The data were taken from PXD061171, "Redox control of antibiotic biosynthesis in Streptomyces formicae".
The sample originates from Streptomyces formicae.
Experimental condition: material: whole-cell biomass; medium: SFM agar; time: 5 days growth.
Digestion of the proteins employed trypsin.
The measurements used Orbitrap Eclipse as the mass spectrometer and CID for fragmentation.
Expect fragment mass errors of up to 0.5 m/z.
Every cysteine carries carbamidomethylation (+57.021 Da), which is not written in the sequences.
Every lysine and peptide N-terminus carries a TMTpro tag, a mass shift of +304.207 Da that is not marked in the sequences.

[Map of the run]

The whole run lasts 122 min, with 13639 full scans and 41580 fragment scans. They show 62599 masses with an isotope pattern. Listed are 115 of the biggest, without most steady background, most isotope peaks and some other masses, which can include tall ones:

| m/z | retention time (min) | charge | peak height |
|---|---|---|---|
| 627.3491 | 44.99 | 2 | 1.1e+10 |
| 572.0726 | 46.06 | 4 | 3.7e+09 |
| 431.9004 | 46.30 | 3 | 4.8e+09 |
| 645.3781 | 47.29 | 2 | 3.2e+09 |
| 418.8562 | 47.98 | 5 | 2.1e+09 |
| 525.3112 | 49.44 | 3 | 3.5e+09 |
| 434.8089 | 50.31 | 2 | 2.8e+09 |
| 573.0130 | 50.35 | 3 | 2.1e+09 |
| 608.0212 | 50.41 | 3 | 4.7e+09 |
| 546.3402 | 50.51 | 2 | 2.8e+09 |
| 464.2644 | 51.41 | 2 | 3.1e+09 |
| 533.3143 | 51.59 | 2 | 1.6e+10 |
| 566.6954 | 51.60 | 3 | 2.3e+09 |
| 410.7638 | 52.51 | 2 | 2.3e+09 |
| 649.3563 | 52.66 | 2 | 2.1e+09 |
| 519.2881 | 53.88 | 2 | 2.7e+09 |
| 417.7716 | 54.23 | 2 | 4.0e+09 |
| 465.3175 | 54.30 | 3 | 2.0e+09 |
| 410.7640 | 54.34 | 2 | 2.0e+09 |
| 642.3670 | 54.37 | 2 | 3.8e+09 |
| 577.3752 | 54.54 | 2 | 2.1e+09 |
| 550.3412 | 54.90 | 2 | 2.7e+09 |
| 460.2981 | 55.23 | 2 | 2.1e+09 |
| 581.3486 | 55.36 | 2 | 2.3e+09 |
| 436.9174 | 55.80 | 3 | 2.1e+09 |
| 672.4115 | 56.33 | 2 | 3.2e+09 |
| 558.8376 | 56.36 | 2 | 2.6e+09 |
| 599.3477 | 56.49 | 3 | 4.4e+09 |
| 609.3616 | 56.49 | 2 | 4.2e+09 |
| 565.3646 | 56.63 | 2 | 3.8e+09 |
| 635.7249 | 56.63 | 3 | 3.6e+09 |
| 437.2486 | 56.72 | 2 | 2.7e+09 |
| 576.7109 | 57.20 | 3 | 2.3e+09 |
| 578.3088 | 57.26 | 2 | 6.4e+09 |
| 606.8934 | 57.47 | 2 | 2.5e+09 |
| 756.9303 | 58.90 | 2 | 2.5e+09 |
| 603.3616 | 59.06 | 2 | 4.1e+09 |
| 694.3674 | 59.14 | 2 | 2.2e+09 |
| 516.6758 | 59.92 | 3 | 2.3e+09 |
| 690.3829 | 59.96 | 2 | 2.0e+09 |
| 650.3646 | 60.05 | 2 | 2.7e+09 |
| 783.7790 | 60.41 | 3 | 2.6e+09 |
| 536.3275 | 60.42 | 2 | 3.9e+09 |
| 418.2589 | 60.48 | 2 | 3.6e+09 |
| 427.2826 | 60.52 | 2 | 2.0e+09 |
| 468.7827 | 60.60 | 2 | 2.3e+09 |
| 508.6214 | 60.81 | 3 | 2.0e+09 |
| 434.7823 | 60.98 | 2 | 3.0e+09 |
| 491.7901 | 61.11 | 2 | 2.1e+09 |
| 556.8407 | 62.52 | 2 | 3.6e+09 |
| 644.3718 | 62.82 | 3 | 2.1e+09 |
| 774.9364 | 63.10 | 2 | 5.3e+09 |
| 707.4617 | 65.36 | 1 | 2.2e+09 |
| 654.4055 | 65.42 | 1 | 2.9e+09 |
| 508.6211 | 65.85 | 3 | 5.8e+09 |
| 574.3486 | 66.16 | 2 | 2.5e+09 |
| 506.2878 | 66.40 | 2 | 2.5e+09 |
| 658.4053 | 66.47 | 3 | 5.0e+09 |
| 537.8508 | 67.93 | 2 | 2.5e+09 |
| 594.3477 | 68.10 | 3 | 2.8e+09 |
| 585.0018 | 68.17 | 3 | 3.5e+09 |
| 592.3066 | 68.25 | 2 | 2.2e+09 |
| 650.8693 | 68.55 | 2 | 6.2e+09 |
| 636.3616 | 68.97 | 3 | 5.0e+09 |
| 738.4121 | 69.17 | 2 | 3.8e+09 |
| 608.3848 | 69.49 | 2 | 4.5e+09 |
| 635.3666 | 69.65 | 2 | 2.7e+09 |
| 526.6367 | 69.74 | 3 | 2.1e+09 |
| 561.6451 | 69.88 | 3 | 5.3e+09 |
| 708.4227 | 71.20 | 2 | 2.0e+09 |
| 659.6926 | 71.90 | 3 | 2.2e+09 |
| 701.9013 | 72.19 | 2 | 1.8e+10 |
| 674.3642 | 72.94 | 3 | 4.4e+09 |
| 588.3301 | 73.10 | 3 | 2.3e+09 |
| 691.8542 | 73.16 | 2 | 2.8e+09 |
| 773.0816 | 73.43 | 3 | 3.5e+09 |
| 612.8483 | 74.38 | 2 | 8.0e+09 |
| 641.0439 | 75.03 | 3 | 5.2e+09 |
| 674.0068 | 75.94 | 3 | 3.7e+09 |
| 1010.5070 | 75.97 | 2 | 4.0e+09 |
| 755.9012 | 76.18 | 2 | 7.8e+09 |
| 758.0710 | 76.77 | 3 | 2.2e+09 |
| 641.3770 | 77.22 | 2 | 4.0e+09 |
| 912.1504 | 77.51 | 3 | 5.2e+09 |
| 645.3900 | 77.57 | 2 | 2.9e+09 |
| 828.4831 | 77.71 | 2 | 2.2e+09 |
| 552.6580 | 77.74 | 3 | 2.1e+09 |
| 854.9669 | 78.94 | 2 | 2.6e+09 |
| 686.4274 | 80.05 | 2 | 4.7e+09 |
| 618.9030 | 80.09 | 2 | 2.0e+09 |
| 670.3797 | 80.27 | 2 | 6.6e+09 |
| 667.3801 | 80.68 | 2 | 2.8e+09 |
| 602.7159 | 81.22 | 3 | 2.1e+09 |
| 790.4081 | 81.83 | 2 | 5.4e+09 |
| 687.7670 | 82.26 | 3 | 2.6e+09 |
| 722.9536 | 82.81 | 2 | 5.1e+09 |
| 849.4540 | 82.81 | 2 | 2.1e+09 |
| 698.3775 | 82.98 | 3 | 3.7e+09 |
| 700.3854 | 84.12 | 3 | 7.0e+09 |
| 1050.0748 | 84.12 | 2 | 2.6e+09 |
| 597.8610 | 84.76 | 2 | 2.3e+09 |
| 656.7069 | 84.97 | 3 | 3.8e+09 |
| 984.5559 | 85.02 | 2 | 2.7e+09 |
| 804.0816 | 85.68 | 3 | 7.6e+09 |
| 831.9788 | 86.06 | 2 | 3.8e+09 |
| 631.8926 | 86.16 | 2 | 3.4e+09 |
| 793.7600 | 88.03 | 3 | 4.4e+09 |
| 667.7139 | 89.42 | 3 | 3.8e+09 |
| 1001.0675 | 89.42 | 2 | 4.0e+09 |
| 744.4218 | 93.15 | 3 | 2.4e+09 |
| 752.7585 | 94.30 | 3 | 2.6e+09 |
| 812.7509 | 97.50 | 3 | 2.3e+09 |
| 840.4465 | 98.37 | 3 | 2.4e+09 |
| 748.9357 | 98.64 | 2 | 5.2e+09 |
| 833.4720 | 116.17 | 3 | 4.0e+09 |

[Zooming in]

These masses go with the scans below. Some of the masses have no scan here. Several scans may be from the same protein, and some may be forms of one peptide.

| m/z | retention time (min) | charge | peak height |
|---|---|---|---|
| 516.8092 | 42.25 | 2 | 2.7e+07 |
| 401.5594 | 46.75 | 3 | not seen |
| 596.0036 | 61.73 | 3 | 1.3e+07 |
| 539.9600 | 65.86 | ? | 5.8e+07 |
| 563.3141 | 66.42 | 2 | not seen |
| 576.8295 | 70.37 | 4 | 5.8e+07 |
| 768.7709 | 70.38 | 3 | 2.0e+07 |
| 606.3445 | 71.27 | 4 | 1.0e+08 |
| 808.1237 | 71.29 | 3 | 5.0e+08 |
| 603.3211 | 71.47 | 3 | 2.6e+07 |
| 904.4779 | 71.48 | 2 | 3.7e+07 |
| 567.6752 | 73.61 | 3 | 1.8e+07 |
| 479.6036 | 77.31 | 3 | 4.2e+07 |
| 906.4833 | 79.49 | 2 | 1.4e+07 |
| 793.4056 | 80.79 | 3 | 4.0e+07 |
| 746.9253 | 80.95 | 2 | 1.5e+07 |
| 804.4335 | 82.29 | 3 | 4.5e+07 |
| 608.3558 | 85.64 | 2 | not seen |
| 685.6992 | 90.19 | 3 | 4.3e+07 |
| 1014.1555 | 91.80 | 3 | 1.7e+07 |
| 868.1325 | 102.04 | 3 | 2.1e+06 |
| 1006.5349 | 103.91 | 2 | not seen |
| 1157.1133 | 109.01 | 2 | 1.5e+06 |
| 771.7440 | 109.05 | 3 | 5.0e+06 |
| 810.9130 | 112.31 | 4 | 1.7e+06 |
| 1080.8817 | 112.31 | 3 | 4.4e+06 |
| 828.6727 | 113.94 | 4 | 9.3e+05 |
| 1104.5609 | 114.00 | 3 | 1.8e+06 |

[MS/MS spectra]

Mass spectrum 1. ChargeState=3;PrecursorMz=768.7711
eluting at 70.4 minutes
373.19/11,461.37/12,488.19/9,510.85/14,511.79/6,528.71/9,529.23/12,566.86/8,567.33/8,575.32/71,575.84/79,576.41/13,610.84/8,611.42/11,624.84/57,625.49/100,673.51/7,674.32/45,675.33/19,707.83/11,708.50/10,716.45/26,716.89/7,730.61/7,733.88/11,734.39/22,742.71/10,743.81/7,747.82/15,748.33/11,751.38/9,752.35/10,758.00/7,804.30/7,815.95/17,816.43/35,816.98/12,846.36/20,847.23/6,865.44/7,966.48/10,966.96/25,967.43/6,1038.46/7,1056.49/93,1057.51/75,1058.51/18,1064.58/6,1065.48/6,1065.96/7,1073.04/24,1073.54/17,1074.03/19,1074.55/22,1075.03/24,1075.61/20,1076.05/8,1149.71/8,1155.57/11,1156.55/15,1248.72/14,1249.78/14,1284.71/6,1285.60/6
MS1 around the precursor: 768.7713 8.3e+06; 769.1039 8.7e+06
Matched peaks: 373.19 is y3, 488.19 is y4, 674.32 is y6, 846.36 is y8, 1056.49 is y10, 529.23 is y10^2, 1155.57 is y11, 1284.71 is y12, 510.85 is b6^2, 1149.71 is b7, 575.84 is b7^2, 1248.72 is b8, 624.84 is b8^2, 673.51 is b9^2, 816.43 is b12^2, 966.96 is b15^2, 1065.96 is b17^2, 1038.46 is y10-18, 461.37 is b1 or b5^2, 675.33 is y6 isotope, 847.23 is y8 isotope, 1057.51 is y10 isotope, 1285.60 is y12 isotope
Candidates:
* RPLHIVEVPLGDGEDVVR [0.99]
Protein: Trypsin-co-occurring domain-containing protein (KY5_6429, A0A291QIT7)

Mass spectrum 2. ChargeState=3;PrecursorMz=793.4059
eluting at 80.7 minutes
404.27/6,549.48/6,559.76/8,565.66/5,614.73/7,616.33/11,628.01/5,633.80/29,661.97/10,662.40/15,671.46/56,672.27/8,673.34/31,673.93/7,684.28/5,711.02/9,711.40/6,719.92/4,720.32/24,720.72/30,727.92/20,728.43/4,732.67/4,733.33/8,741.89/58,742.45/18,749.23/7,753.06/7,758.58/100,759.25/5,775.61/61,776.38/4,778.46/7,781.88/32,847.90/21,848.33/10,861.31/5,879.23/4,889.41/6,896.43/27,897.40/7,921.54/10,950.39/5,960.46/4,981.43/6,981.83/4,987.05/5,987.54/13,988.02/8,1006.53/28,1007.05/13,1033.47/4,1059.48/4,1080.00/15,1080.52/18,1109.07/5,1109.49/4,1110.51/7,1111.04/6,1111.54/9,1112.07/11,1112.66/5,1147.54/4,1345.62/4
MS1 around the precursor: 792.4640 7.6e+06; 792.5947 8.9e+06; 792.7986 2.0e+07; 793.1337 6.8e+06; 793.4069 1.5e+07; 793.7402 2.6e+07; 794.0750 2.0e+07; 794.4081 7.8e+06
Matched peaks: 684.28 is y6, 896.43 is y8, 1033.47 is y9, 1147.54 is y10, 616.33 is b8^2, 1345.62 is b9, 673.34 is b9^2, 741.89 is b10^2, 847.90 is b12^2, 921.54 is b13^2, 633.80 is b14^3, 1006.53 is b15^2, 671.46 is b15^3, 1080.52 is b16^2, 720.72 is b16^3, 758.58 is b17^3, 987.54 is b6-18, 781.88 is b11-18^2 or b11-17^2, 897.40 is y8 isotope
Candidates:
* ERQESALLNHPDFGLFNS [0.99]
Protein: cAMP-binding proteins-catabolite gene activator and regulatory subunit of cAMP-dependent protein kinase (KY5_2744, A0A291Q809)

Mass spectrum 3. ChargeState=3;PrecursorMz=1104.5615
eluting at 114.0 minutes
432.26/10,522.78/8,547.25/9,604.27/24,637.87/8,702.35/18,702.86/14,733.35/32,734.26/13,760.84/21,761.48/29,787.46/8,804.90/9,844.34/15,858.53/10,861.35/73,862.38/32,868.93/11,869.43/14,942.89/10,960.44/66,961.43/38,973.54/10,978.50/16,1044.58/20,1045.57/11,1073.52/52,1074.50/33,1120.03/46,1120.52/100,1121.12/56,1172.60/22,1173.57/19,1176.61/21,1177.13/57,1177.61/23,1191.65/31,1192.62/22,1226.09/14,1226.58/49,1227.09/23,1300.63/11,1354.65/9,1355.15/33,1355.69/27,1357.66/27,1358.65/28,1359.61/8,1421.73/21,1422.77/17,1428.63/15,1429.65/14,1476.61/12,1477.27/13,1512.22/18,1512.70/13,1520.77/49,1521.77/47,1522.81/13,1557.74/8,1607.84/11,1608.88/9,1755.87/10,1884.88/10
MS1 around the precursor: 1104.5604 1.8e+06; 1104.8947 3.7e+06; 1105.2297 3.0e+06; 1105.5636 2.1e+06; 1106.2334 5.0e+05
Matched peaks: 432.26 is y4, 547.25 is y5, 604.27 is y6, 733.35 is y7, 861.35 is y8, 960.44 is y9, 1073.52 is y10, 1172.60 is y11, 1300.63 is y12, 1357.66 is y13, 1428.63 is y14, 1557.74 is y15, 787.46 is b5, 858.53 is b6, 973.54 is b7, 1044.58 is b8, 522.78 is b8^2, 1191.65 is b9, 1421.73 is b11, 1520.77 is b12, 1607.84 is b13, 942.89 is b15^2, 978.50 is b16^2, 1120.52 is b19^2, 1176.61 is b20^2, 1226.58 is b21^2, 1355.15 is b23^2, 1476.61 is b26^2, 1512.22 is b27^2, 868.93 is b14-18^2, 734.26 is y7 isotope, 862.38 is y8 isotope, 961.43 is y9 isotope, 1045.57 is b8 isotope, 1074.50 is y10 isotope, 1173.57 is y11 isotope, 1192.62 is b9 isotope, 1358.65 is y13 isotope, 1422.77 is b11 isotope, 1429.65 is y14 isotope, 1521.77 is b12 isotope, 1608.88 is b13 isotope
Candidates:
* AVAQLADAFTEVSFEAGQVIVQEGDAADR [0.99]
Protein: cAMP-binding proteins-catabolite gene activator and regulatory subunit of cAMP-dependent protein kinase (KY5_2744, A0A291Q809)

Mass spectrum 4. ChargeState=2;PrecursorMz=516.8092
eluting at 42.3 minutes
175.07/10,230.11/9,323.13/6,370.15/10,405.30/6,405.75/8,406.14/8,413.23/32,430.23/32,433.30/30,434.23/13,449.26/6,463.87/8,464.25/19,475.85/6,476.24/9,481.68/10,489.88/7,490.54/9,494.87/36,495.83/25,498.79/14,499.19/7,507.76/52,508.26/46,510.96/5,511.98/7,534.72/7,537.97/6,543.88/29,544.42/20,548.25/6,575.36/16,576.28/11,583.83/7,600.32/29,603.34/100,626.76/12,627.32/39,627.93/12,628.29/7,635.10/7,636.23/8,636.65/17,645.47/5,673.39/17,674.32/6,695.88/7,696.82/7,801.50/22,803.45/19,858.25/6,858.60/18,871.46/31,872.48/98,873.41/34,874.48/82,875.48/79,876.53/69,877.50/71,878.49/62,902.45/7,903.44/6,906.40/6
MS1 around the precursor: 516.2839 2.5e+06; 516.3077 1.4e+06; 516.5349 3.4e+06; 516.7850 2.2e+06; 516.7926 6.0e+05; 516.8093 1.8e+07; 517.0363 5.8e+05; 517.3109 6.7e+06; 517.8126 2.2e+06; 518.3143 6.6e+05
Matched peaks: 175.07 is y1, 430.23 is y4, 600.32 is y6, 433.30 is b1, 603.34 is b3, 801.50 is b5, 858.60 is b6, 405.30 is a1, 575.36 is a3, 507.76 is precursor-18^2
Candidates:
* QGLPTGR [0.85]
Protein: Polynucleotide kinase PNKP phosphatase domain-containing protein (KY5_7462, A0A291QKX8)

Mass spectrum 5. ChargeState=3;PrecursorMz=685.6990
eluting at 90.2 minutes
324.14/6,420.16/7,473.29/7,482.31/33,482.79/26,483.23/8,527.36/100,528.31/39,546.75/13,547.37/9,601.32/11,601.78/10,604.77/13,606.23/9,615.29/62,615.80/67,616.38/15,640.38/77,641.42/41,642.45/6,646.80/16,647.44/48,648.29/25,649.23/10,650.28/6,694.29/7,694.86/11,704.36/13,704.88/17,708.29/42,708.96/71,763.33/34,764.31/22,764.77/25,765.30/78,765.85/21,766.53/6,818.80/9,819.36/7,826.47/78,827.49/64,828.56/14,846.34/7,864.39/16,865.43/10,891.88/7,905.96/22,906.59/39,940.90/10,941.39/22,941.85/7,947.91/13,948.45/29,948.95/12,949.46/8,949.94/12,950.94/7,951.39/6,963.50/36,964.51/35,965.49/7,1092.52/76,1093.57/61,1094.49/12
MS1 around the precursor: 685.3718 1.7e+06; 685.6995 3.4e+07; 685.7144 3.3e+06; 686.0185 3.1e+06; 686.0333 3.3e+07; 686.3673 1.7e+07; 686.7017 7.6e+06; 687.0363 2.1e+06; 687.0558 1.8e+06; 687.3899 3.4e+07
Matched peaks: 527.36 is y5, 640.38 is y6, 826.47 is y7, 482.31 is y8^2, 646.80 is y11^2, 704.36 is y12^2, 818.80 is y14^2, 420.16 is b1, 763.33 is b4, 864.39 is b5, 615.29 is b8^2, 708.29 is b9^2, 765.30 is b10^2, 891.88 is b13^2, 941.39 is b14^2, 846.34 is b5-18, 606.23 is b8-18^2, 546.75 is y9^2 or b7^2, 963.50 is y8 or b6, 1092.52 is y9 or b7, 528.31 is y5 isotope, 641.42 is y6 isotope, 764.31 is b4 isotope, 865.43 is b5 isotope
Candidates:
* DLDDTVEHWLPGVVR [0.99]
Protein: D-alanyl-D-alanine carboxypeptidase (KY5_2683c, A0A291Q7J8)

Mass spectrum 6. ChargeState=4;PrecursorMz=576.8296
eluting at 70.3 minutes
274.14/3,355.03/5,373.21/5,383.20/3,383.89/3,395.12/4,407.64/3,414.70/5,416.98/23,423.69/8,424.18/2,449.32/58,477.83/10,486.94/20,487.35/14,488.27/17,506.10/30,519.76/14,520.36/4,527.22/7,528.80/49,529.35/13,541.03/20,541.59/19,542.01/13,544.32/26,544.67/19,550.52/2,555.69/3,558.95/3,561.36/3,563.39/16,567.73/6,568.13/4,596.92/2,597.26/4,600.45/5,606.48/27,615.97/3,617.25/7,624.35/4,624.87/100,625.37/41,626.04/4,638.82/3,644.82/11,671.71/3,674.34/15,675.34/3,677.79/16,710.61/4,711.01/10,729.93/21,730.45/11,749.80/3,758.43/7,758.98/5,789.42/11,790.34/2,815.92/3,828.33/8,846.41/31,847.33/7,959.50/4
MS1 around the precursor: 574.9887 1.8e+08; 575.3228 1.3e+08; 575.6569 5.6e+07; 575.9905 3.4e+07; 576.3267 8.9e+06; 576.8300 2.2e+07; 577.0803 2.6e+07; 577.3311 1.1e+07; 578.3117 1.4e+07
The same neutral mass as scan 1, in a different charge state and at about the same time. Recurring here: scan 1's b8^2, y3, y4, y6, y8 and y10^2.
Matched peaks: 274.14 is y2, 373.21 is y3, 488.27 is y4, 617.25 is y5, 674.34 is y6, 789.42 is y7, 846.41 is y8, 423.69 is y8^2, 959.50 is y9, 528.80 is y10^2, 624.87 is b8^2, 449.32 is b9^3, 729.93 is b10^2, 487.35 is b10^3, 758.43 is b11^2, 506.10 is b11^3, 544.67 is b12^3, 563.39 is b13^3, 606.48 is b14^3, 644.82 is b15^3, 677.79 is b16^3, 711.01 is b17^3, 519.76 is y10-18^2, 675.34 is y6 isotope, 790.34 is y7 isotope, 847.33 is y8 isotope
Candidates:
* RPLHIVEVPLGDGEDVVR [0.99]
Protein: Trypsin-co-occurring domain-containing protein (KY5_6429, A0A291QIT7)

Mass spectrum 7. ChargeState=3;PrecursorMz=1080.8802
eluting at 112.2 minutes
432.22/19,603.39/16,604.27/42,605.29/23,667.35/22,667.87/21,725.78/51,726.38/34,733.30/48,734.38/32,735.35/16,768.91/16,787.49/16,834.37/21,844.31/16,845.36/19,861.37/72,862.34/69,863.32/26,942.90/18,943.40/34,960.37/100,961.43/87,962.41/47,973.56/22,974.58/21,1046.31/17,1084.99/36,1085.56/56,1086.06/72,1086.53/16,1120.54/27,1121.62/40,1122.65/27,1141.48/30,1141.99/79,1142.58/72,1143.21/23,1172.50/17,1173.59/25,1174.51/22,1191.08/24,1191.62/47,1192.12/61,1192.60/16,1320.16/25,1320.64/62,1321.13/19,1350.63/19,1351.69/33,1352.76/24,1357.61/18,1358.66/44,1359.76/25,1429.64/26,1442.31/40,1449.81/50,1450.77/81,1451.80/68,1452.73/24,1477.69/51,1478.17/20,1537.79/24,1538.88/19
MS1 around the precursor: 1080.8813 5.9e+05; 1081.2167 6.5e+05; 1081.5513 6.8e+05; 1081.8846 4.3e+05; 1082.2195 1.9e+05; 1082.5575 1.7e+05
Against scan 3, this peptide measures about 71.04 Da lighter. Recurring here: scan 3's y4, y6, y7, y8, y9, y11 and y13. Moved by the same mass: scan 3's b6 to 787.49 (b5 here), b8 to 973.56 (b7 here), b9 to 1120.54 (b8 here), b11 to 1350.63 (b10 here), b12 to 1449.81 (b11 here).
Matched peaks: 432.22 is y4, 604.27 is y6, 733.30 is y7, 861.37 is y8, 960.37 is y9, 1172.50 is y11, 1357.61 is y13, 603.39 is b3, 787.49 is b5, 973.56 is b7, 1120.54 is b8, 1350.63 is b10, 1449.81 is b11, 768.91 is b12^2, 942.90 is b15^2, 1084.99 is b18^2, 1141.48 is b19^2, 1191.08 is b20^2
Candidates:
* VAQLADAFTEVSFEAGQVIVQEGDAADR [0.90]
Protein: cAMP-binding proteins-catabolite gene activator and regulatory subunit of cAMP-dependent protein kinase (KY5_2744, A0A291Q809)

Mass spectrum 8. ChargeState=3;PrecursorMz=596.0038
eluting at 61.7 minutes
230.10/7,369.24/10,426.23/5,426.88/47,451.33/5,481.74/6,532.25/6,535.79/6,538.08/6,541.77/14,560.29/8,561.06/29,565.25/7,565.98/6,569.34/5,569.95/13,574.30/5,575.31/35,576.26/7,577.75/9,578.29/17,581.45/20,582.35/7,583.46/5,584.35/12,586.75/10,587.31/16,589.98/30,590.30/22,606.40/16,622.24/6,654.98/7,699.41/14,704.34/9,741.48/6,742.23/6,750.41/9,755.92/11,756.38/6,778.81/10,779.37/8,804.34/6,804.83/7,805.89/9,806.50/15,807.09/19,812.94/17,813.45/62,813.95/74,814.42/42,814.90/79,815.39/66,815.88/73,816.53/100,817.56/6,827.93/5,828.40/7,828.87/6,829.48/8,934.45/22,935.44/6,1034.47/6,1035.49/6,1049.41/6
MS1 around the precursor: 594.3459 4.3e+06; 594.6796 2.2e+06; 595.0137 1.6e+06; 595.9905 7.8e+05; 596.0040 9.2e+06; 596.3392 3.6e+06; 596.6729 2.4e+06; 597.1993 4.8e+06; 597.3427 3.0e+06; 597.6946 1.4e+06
Matched peaks: 575.31 is y4, 704.34 is y5, 934.45 is y7, 1049.41 is y8, 369.24 is b1^2, 426.88 is b2^2, 541.77 is b4^2, 606.40 is b5^2, 699.41 is b6^2, 755.92 is b7^2, 806.50 is b8^2, 589.98 is precursor-18^3, 576.26 is y4 isotope, 935.44 is y7 isotope
Candidates:
* KDTEEWLTR [0.99]
Protein: Polynucleotide kinase PNKP phosphatase domain-containing protein (KY5_7462, A0A291QKX8)

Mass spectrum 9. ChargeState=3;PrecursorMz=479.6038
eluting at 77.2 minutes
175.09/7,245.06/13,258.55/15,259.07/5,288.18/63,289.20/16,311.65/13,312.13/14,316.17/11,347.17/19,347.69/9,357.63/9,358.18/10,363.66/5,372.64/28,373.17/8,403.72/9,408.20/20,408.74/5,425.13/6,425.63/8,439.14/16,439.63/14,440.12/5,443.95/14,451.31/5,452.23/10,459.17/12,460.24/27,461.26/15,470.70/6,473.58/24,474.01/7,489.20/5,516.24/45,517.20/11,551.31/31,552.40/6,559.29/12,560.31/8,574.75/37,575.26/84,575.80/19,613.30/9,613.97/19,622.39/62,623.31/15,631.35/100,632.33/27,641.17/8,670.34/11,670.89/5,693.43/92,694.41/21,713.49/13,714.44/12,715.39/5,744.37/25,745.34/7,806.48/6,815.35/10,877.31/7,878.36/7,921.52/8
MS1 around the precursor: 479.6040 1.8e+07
Matched peaks: 175.09 is y1, 312.13 is y2, 459.17 is y3, 516.24 is y4, 631.35 is y5, 316.17 is y5^2, 744.37 is y6, 372.64 is y6^2, 815.35 is y7, 408.20 is y7^2, 443.95 is y8^2, 452.23 is b1, 551.31 is b2, 622.39 is b3, 693.43 is b4, 806.48 is b5, 403.72 is b5^2, 921.52 is b6, 613.30 is y5-18, 363.66 is y6-18^2, 473.58 is precursor-18^3, 517.20 is y4 isotope, 552.40 is b2 isotope, 623.31 is b3 isotope, 632.33 is y5 isotope, 694.41 is b4 isotope, 745.34 is y6 isotope
Candidates:
* FVAALDGFHR [0.99]
Protein: Ferritin-like domain-containing protein (KY5_5275, A0A291QFQ9)

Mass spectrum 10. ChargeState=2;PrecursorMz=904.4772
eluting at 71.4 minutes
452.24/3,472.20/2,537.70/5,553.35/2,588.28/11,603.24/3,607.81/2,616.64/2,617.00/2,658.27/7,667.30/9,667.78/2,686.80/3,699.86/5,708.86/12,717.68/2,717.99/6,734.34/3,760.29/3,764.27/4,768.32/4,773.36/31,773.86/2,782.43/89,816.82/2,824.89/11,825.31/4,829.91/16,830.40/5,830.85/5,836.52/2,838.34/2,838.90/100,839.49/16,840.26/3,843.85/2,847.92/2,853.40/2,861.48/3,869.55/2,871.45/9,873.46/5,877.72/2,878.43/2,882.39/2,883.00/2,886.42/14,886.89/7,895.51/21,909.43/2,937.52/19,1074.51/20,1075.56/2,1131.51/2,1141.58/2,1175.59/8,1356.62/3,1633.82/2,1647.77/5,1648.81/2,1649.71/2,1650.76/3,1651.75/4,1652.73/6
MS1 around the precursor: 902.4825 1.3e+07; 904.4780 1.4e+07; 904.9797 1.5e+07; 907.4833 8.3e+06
Matched peaks: 734.34 is y7, 871.45 is y8, 1141.58 is y12, 1356.62 is y14, 452.24 is b1, 553.35 is b2, 667.30 is b3, 838.34 is b6, 937.52 is b7, 1074.51 is b8, 1175.59 is b9, 588.28 is b9^2, 782.43 is b13^2, 838.90 is b14^2, 853.40 is y8-18, 764.27 is b5-17, 708.86 is b12-18^2, 773.36 is b13-18^2, 829.91 is b14-18^2, 895.51 is precursor-18^2, 1075.56 is b8 isotope
Candidates:
* FTNGGGVHTGTTEIL [0.99]
Protein: cAMP-binding proteins-catabolite gene activator and regulatory subunit of cAMP-dependent protein kinase (KY5_2744, A0A291Q809)

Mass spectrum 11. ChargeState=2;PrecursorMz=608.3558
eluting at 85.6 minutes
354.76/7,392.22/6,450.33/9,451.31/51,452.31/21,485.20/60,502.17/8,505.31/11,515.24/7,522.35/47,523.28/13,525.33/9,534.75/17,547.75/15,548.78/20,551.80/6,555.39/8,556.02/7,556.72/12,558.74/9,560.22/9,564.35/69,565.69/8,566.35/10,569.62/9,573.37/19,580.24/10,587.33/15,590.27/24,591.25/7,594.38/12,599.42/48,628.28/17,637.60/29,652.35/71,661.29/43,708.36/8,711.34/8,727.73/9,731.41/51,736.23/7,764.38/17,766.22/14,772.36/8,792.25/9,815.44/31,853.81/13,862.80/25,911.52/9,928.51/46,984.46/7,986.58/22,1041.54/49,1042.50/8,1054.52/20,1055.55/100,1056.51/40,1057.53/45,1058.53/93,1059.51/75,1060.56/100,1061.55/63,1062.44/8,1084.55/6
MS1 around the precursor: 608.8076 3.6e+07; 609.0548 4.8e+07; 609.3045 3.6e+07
Matched peaks: 564.35 is y4, 764.38 is y6, 452.31 is b1, 523.28 is b2, 652.35 is b3, 815.44 is b4, 928.51 is b5, 1041.54 is b6, 505.31 is b2-18, 599.42 is precursor-18^2, 1042.50 is b6 isotope
Candidates:
* FAEYLLR [0.95]
Protein: Transcriptional regulator, MarR family (KY5_6327, A0A291QIS0)

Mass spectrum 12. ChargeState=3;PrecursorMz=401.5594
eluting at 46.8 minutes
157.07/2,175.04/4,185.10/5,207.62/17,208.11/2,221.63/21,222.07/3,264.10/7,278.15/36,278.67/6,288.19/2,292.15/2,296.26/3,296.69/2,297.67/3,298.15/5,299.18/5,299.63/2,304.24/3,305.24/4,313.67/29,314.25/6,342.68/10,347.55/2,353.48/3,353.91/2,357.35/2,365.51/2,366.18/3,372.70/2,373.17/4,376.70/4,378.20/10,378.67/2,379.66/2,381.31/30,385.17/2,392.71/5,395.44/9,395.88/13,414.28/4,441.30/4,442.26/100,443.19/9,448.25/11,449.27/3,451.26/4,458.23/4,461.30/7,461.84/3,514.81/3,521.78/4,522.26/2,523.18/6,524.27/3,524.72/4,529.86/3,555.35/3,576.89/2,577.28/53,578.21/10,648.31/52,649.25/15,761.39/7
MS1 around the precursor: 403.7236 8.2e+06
Matched peaks: 175.04 is y1, 288.19 is y2, 448.25 is y3, 577.28 is y4, 648.31 is y5, 761.39 is y6, 381.31 is y6^2, 442.26 is b1, 221.63 is b1^2, 555.35 is b2, 278.15 is b2^2, 313.67 is b3^2, 378.20 is b4^2, 458.23 is b5^2, 514.81 is b6^2, 157.07 is y1-18, 414.28 is a1, 395.88 is precursor-18^3, 443.19 is b1 isotope, 578.21 is y4 isotope, 649.25 is y5 isotope
Candidates:
* HLAECLR [0.99]
Protein: Periplasmic aromatic aldehyde oxidoreductase, molybdenum binding subunit YagR (KY5_0199, A0A291Q138)

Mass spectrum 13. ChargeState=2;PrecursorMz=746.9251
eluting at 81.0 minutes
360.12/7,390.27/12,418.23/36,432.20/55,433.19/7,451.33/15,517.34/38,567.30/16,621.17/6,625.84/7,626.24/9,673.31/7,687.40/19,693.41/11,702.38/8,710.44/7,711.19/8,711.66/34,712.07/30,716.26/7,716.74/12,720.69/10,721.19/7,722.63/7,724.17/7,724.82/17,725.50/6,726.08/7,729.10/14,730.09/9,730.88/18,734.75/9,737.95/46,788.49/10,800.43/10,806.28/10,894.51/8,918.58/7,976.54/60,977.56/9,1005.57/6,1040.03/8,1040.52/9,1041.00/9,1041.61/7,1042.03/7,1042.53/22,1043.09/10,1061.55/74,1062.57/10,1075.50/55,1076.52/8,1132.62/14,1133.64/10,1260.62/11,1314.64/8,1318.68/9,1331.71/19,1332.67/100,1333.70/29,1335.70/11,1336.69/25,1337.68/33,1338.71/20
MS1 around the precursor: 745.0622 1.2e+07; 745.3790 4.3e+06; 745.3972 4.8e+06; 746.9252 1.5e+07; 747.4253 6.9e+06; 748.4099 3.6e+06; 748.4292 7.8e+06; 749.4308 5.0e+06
Matched peaks: 432.20 is y3, 806.28 is y7, 976.54 is y9, 1075.50 is y10, 418.23 is b1, 517.34 is b2, 687.40 is b4, 788.49 is b5, 1061.55 is b8, 1132.62 is b9, 1318.68 is b10, 451.33 is y8-18^2, 390.27 is a1, 918.58 is a7, 737.95 is precursor-18^2, 433.19 is y3 isotope, 977.56 is y9 isotope, 1062.57 is b8 isotope, 1076.52 is y10 isotope, 1133.64 is b9 isotope
Candidates:
* LVGLTTGDAWR [0.99]
Protein: Putative Rif11-like protein (KY5_0391, A0A291Q103)

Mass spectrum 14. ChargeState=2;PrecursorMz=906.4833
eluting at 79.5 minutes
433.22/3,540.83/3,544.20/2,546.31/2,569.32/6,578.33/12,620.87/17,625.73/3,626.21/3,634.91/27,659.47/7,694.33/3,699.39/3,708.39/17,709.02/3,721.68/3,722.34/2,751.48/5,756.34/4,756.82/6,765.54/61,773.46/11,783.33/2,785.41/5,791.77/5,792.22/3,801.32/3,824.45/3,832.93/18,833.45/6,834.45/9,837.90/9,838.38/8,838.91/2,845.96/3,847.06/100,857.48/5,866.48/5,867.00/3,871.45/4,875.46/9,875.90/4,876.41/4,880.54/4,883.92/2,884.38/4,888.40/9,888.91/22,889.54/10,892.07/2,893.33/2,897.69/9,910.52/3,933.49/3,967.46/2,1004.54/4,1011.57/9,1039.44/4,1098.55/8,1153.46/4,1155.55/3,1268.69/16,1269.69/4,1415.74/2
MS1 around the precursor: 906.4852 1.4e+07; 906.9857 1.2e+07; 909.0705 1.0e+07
Matched peaks: 544.20 is y4, 801.32 is y7, 1039.44 is y9, 1153.46 is y10, 433.22 is b1, 546.31 is b2, 659.47 is b3, 773.46 is b4, 910.52 is b5, 1011.57 is b6, 1098.55 is b7, 1155.55 is b8, 578.33 is b8^2, 1268.69 is b9, 634.91 is b9^2, 1415.74 is b10, 708.39 is b10^2, 765.54 is b11^2, 847.06 is b12^2, 783.33 is y7-18, 884.38 is y8-18, 756.34 is b4-17, 897.69 is precursor-18^2, 1269.69 is b9 isotope
Candidates:
* QLLNHTSGIFNYT [0.99]
Protein: D-alanyl-D-alanine carboxypeptidase (KY5_2683c, A0A291Q7J8)

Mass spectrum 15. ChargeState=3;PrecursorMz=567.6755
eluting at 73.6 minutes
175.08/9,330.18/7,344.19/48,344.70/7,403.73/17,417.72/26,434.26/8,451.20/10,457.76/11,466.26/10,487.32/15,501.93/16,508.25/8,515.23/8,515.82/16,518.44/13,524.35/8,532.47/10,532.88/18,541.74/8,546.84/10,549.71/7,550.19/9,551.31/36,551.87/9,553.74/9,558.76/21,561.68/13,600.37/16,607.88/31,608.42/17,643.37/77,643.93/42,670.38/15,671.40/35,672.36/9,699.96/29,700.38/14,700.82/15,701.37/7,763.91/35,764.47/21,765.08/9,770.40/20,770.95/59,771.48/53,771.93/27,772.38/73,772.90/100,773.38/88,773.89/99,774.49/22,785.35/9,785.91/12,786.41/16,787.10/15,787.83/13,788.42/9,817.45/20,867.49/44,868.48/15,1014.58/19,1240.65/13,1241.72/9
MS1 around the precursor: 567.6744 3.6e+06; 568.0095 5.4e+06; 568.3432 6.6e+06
Matched peaks: 175.08 is y1, 487.32 is y4, 600.37 is y5, 671.40 is y6, 770.40 is y7, 867.49 is y8, 434.26 is y8^2, 1014.58 is y9, 508.25 is y9^2, 1240.65 is y11, 344.19 is b3^2, 417.72 is b4^2, 466.26 is b5^2, 515.82 is b6^2, 551.31 is b7^2, 607.88 is b8^2, 643.37 is b9^2, 699.96 is b10^2, 763.91 is b11^2, 670.38 is b3-17, 817.45 is b4-17, 561.68 is precursor-18^3, 672.36 is y6 isotope, 868.48 is y8 isotope, 1241.72 is y11 isotope
Candidates:
* RPEFPVAIAIQR [0.99]
Protein: DUF4442 domain-containing protein (KY5_1021c, A0A291Q2U3)

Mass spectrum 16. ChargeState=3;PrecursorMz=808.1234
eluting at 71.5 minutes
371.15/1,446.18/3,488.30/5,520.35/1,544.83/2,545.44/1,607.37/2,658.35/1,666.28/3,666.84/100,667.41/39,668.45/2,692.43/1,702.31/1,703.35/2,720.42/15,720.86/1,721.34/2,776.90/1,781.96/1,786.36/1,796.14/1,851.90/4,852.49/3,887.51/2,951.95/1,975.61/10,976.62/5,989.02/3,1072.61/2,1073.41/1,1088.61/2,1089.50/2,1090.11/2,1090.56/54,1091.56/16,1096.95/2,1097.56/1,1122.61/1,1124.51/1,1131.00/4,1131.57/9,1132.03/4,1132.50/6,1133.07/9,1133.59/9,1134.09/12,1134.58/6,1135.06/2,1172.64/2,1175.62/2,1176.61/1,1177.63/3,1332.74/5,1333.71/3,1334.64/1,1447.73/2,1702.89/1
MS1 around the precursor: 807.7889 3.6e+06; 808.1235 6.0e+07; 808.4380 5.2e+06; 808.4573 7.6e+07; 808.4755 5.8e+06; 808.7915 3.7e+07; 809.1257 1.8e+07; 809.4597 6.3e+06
Matched peaks: 446.18 is y4, 975.61 is y6, 544.83 is y7^2, 1332.74 is y9, 666.84 is y9^2, 851.90 is y13^2, 520.35 is b2, 607.37 is b3, 720.42 is b4, 1090.56 is b8, 989.02 is b13^2, 976.62 is y6 isotope, 1091.56 is b8 isotope, 1333.71 is y9 isotope
Candidates:
* NTSLPGTDPFLPKPSSR [0.99]
Protein: D-alanyl-D-alanine carboxypeptidase (KY5_2683c, A0A291Q7J8)

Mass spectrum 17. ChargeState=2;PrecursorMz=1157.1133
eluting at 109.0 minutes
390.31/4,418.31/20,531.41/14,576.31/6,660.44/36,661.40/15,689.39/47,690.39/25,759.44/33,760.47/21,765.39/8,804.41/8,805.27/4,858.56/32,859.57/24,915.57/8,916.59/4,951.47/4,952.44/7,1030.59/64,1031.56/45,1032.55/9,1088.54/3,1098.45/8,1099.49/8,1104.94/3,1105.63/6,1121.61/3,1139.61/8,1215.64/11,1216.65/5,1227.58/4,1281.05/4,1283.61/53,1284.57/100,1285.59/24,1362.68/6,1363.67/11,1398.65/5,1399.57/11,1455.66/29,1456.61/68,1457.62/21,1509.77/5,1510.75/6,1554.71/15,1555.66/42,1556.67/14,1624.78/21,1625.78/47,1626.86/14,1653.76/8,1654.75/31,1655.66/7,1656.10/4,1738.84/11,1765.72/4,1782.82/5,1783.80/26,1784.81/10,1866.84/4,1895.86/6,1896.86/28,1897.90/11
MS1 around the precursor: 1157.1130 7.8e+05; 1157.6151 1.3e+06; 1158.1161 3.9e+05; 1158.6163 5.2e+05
Matched peaks: 576.31 is y5, 689.39 is y6, 804.41 is y7, 951.47 is y8, 1098.45 is y9, 1283.61 is y11, 1398.65 is y12, 1455.66 is y13, 1554.71 is y14, 1653.76 is y15, 1782.82 is y16, 1895.86 is y17, 418.31 is b1, 531.41 is b2, 660.44 is b3, 759.44 is b4, 858.56 is b5, 915.57 is b6, 1030.59 is b7, 1215.64 is b9, 1362.68 is b10, 1509.77 is b11, 1624.78 is b12, 1765.72 is y16-17, 390.31 is a1, 661.40 is b3 isotope, 690.39 is y6 isotope, 760.47 is b4 isotope, 805.27 is y7 isotope, 916.59 is b6 isotope, 1031.56 is b7 isotope, 1216.65 is b9 isotope, 1510.75 is b11 isotope
Candidates:
* LLEVVGDGQFFDLGAWSR [0.99]
Protein: cAMP-binding proteins-catabolite gene activator and regulatory subunit of cAMP-dependent protein kinase (KY5_2744, A0A291Q809)

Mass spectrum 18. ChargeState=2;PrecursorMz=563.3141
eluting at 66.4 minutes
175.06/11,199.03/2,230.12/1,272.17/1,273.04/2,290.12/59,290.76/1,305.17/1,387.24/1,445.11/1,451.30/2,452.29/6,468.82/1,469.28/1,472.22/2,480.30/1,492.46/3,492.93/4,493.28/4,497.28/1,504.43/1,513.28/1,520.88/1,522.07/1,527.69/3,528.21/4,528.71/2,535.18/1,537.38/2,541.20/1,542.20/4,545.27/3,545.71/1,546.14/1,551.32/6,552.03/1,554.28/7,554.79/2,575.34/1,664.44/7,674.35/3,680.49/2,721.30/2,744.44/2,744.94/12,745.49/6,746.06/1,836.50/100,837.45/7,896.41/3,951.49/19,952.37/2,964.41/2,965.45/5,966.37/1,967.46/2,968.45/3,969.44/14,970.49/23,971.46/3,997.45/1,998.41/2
Matched peaks: 175.06 is y1, 290.12 is y2, 674.35 is y6, 452.29 is b1, 551.32 is b2, 664.44 is b3, 836.50 is b5, 951.49 is b6, 273.04 is y2-17, 554.28 is precursor-18^2, 837.45 is b5 isotope, 952.37 is b6 isotope
Candidates:
* FVLGDDR [0.99]
Protein: cAMP-binding proteins-catabolite gene activator and regulatory subunit of cAMP-dependent protein kinase (KY5_2744, A0A291Q809)

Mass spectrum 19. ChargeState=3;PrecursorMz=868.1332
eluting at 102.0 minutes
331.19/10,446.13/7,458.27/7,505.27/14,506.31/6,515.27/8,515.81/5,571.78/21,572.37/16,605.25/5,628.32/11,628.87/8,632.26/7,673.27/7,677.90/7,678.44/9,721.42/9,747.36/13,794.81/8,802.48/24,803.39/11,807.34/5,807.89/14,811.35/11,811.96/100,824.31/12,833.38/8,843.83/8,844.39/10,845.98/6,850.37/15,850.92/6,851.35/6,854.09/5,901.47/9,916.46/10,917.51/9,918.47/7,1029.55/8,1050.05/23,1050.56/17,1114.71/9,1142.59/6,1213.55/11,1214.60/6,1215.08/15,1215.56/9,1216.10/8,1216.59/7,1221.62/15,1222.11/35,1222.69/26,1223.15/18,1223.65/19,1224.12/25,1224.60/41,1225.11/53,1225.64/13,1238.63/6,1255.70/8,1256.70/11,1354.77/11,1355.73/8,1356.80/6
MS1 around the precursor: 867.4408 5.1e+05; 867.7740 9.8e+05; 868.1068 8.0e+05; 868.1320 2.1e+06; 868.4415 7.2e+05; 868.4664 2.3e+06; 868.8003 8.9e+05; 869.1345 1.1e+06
Matched peaks: 331.19 is y2, 446.13 is y3, 844.39 is y14^2, 901.47 is y15^2, 1050.05 is y18^2, 505.27 is b2, 673.27 is b4, 802.48 is b5, 1029.55 is b7, 1142.59 is b8, 1255.70 is b9, 1354.77 is b10, 677.90 is b10^2, 807.89 is b12^2, 1215.08 is b19^2, 1238.63 is b9-17, 506.31 is b2 isotope, 803.39 is b5 isotope, 1355.73 is b10 isotope
Candidates:
* AEPAELNLLVQMVEVTDDRR [0.90]
Protein: Putative Rif11-like protein (KY5_0391, A0A291Q103)

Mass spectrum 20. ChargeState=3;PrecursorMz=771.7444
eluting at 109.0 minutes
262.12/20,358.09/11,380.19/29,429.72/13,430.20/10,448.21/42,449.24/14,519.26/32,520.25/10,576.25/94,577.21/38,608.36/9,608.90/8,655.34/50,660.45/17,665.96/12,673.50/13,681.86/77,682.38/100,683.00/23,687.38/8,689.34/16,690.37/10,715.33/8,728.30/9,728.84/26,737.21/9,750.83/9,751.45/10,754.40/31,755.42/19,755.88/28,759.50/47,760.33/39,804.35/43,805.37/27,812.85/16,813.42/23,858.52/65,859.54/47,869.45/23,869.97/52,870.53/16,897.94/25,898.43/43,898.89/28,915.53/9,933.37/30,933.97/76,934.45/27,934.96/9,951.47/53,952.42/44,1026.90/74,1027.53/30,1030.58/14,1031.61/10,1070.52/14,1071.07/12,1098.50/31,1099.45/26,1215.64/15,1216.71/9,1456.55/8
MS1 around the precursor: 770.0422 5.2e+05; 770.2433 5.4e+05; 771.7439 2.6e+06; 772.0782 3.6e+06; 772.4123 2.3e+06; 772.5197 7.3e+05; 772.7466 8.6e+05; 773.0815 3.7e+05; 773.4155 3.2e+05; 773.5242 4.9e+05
The same neutral mass as scan 17, at another charge and at about the same time. Shared peaks include that scan's b6, b7, b9, y5, y6, y7, y8 and y9.
Matched peaks: 262.12 is y2, 448.21 is y3, 519.26 is y4, 576.25 is y5, 689.34 is y6, 804.35 is y7, 951.47 is y8, 1098.50 is y9, 728.30 is y13^2, 660.45 is b3, 759.50 is b4, 380.19 is b4^2, 858.52 is b5, 429.72 is b5^2, 915.53 is b6, 1030.58 is b7, 1215.64 is b9, 608.36 is b9^2, 682.38 is b10^2, 755.88 is b11^2, 813.42 is b12^2, 869.97 is b13^2, 898.43 is b14^2, 933.97 is b15^2, 1026.90 is b16^2, 1070.52 is b17^2, 430.20 is y3-18, 449.24 is y3 isotope, 520.25 is y4 isotope, 577.21 is y5 isotope, 805.37 is y7 isotope, 1031.61 is b7 isotope, 1099.45 is y9 isotope, 1216.71 is b9 isotope
Candidates:
* LLEVVGDGQFFDLGAWSR [0.99]
Protein: cAMP-binding proteins-catabolite gene activator and regulatory subunit of cAMP-dependent protein kinase (KY5_2744, A0A291Q809)

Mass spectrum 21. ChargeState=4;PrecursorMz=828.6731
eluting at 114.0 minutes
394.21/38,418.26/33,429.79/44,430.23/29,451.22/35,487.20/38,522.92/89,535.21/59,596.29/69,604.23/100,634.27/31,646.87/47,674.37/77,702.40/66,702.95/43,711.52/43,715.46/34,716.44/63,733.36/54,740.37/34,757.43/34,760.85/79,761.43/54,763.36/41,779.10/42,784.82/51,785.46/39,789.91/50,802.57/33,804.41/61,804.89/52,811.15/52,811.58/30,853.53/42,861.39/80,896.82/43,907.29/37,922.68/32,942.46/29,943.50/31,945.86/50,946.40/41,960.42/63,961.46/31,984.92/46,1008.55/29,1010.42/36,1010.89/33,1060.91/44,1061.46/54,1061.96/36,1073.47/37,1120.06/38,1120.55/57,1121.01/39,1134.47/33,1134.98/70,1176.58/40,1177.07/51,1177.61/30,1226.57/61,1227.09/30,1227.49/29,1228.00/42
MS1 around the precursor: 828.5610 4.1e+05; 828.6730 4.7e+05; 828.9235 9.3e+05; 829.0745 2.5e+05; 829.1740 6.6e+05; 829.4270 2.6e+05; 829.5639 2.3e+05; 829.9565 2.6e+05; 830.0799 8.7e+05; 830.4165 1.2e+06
The same neutral mass as scan 3, at another charge and at about the same time. Shared peaks include that scan's b19^2, b20^2, y6, y7, y8, y9 and y10.
Matched peaks: 604.23 is y6, 733.36 is y7, 861.39 is y8, 960.42 is y9, 1073.47 is y10, 945.86 is y18^2, 1010.42 is y19^2, 1060.91 is y20^2, 1134.98 is y21^2, 674.37 is b4, 430.23 is b6^2, 1120.55 is b19^2, 1177.07 is b20^2, 942.46 is b15^2 or y9-18, 961.46 is y9 isotope
Candidates:
* AVAQLADAFTEVSFEAGQVIVQEGDAADR [0.90]
Protein: cAMP-binding proteins-catabolite gene activator and regulatory subunit of cAMP-dependent protein kinase (KY5_2744, A0A291Q809)

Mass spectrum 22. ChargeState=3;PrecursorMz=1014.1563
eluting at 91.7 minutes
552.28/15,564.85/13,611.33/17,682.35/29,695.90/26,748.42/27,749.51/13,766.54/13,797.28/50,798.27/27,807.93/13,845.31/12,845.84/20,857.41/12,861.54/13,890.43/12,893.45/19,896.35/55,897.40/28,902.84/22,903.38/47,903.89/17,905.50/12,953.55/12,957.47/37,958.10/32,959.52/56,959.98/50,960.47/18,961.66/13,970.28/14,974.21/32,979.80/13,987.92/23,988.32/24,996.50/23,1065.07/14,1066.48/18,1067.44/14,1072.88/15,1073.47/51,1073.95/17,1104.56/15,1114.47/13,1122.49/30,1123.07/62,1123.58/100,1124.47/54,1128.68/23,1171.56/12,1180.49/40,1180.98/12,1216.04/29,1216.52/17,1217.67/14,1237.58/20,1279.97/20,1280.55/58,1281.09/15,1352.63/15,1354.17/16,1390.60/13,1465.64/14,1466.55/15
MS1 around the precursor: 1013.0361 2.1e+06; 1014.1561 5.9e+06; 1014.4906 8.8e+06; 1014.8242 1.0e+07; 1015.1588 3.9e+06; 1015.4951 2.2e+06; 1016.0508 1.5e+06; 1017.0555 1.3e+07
Matched peaks: 611.33 is y4, 682.35 is y5, 797.28 is y6, 896.35 is y7, 1066.48 is y9, 1123.58 is y10, 1465.64 is y13, 890.43 is b5, 552.28 is b7^2, 845.84 is b12^2, 902.84 is b13^2, 959.52 is b14^2, 988.32 is b15^2, 1073.47 is b17^2, 1123.07 is b18^2, 1180.49 is b19^2, 1216.04 is b20^2, 1280.55 is b21^2, 798.27 is y6 isotope, 897.40 is y7 isotope, 1067.44 is y9 isotope, 1124.47 is y10 isotope, 1466.55 is y13 isotope
Candidates:
* HTLAYNVNGDWNDLGGIVDAEFCR [0.99]
Protein: D-alanyl-D-alanine carboxypeptidase (KY5_2683c, A0A291Q7J8)

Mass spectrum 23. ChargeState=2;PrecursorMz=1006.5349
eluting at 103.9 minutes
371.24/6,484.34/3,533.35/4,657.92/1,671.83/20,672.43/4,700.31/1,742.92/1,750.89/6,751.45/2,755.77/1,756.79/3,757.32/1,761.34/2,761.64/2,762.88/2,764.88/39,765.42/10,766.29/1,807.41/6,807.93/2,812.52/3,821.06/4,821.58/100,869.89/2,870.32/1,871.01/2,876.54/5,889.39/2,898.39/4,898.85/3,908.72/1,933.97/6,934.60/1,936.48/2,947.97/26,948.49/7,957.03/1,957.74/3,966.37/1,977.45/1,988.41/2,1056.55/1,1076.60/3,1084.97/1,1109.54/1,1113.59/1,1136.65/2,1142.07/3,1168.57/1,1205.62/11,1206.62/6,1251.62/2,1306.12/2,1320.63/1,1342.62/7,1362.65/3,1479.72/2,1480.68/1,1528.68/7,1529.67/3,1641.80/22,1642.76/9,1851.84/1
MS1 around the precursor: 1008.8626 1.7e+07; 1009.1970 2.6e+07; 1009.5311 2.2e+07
Matched peaks: 371.24 is y4, 484.34 is y5, 807.41 is y7, 1136.65 is y10, 1251.62 is y11, 1479.72 is y13, 533.35 is b2, 761.34 is b4, 876.54 is b5, 1076.60 is b7, 1205.62 is b8, 1342.62 is b9, 671.83 is b9^2, 1528.68 is b10, 764.88 is b10^2, 1641.80 is b11, 821.58 is b11^2, 947.97 is b14^2, 1206.62 is b8 isotope, 1480.68 is y13 isotope, 1529.67 is b10 isotope, 1642.76 is b11 isotope
Candidates:
* LDLDDTVEHWLPGVV [0.99]
Protein: D-alanyl-D-alanine carboxypeptidase (KY5_2683c, A0A291Q7J8)

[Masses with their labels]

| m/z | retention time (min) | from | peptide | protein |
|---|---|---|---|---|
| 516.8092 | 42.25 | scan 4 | QGLPTGR | Polynucleotide kinase PNKP phosphatase domain-containing protein (A0A291QKX8) |
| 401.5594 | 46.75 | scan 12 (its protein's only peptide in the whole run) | HLAECLR | Periplasmic aromatic aldehyde oxidoreductase, molybdenum binding subunit YagR (A0A291Q138) (rests on one peptide) |
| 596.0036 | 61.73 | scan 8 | KDTEEWLTR | Polynucleotide kinase PNKP phosphatase domain-containing protein (A0A291QKX8) |
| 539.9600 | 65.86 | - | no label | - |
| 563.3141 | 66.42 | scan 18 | FVLGDDR | cAMP-binding proteins-catabolite gene activator and regulatory subunit of cAMP-dependent protein kinase (A0A291Q809) |
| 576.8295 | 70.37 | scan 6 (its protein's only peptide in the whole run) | RPLHIVEVPLGDGEDVVR | Trypsin-co-occurring domain-containing protein (A0A291QIT7) (rests on one peptide) |
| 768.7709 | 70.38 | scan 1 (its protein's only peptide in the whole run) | RPLHIVEVPLGDGEDVVR | Trypsin-co-occurring domain-containing protein (A0A291QIT7) (rests on one peptide) |
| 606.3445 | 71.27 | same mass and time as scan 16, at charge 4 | NTSLPGTDPFLPKPSSR | D-alanyl-D-alanine carboxypeptidase (A0A291Q7J8) |
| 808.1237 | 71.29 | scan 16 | NTSLPGTDPFLPKPSSR | D-alanyl-D-alanine carboxypeptidase (A0A291Q7J8) |
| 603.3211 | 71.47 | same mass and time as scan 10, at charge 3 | FTNGGGVHTGTTEIL | cAMP-binding proteins-catabolite gene activator and regulatory subunit of cAMP-dependent protein kinase (A0A291Q809) |
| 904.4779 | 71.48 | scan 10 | FTNGGGVHTGTTEIL | cAMP-binding proteins-catabolite gene activator and regulatory subunit of cAMP-dependent protein kinase (A0A291Q809) |
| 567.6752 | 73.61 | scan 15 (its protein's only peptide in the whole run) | RPEFPVAIAIQR | DUF4442 domain-containing protein (A0A291Q2U3) (rests on one peptide) |
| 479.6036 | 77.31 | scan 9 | FVAALDGFHR | Ferritin-like domain-containing protein (A0A291QFQ9) |
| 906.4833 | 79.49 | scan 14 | QLLNHTSGIFNYT | D-alanyl-D-alanine carboxypeptidase (A0A291Q7J8) |
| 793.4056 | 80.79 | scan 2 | ERQESALLNHPDFGLFNS | cAMP-binding proteins-catabolite gene activator and regulatory subunit of cAMP-dependent protein kinase (A0A291Q809) |
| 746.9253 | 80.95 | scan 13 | LVGLTTGDAWR | Putative Rif11-like protein (A0A291Q103) |
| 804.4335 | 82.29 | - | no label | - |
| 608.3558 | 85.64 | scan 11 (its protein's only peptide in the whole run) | FAEYLLR | Transcriptional regulator, MarR family (A0A291QIS0) (rests on one peptide) |
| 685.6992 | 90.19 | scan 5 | DLDDTVEHWLPGVVR | D-alanyl-D-alanine carboxypeptidase (A0A291Q7J8) |
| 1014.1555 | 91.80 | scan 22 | HTLAYNVNGDWNDLGGIVDAEFCR | D-alanyl-D-alanine carboxypeptidase (A0A291Q7J8) |
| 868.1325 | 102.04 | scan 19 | AEPAELNLLVQMVEVTDDRR | Putative Rif11-like protein (A0A291Q103) |
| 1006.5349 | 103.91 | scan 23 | LDLDDTVEHWLPGVV | D-alanyl-D-alanine carboxypeptidase (A0A291Q7J8) |
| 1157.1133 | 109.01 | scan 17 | LLEVVGDGQFFDLGAWSR | cAMP-binding proteins-catabolite gene activator and regulatory subunit of cAMP-dependent protein kinase (A0A291Q809) |
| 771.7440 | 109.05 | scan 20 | LLEVVGDGQFFDLGAWSR | cAMP-binding proteins-catabolite gene activator and regulatory subunit of cAMP-dependent protein kinase (A0A291Q809) |
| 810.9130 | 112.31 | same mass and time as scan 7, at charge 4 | VAQLADAFTEVSFEAGQVIVQEGDAADR | cAMP-binding proteins-catabolite gene activator and regulatory subunit of cAMP-dependent protein kinase (A0A291Q809) |
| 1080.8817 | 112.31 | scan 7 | VAQLADAFTEVSFEAGQVIVQEGDAADR | cAMP-binding proteins-catabolite gene activator and regulatory subunit of cAMP-dependent protein kinase (A0A291Q809) |
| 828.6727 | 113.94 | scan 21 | AVAQLADAFTEVSFEAGQVIVQEGDAADR | cAMP-binding proteins-catabolite gene activator and regulatory subunit of cAMP-dependent protein kinase (A0A291Q809) |
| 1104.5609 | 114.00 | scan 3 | AVAQLADAFTEVSFEAGQVIVQEGDAADR | cAMP-binding proteins-catabolite gene activator and regulatory subunit of cAMP-dependent protein kinase (A0A291Q809) |

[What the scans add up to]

- Scans 2, 3, 7, 10, 17, 18, 20 and 21: 6 peptides of cAMP-binding proteins-catabolite gene activator and regulatory subunit of cAMP-dependent protein kinase (KY5_2744, A0A291Q809). These scans cover residues 55-61, 91-119, 141-158, 278-295 and 375-389 of its 462 residues.
- Scans 4 and 8: 2 peptides of Polynucleotide kinase PNKP phosphatase domain-containing protein (KY5_7462, A0A291QKX8). These scans cover residues 100-115 of its 187 residues.
- Scans 5, 14, 16, 22 and 23: 5 peptides of D-alanyl-D-alanine carboxypeptidase (KY5_2683c, A0A291Q7J8). These scans cover residues 109-124, 137-149, 231-247 and 358-381 of its 396 residues.
- Scans 13 and 19: 2 peptides of Putative Rif11-like protein (KY5_0391, A0A291Q103). These scans cover residues 11-21 and 209-228 of its 296 residues.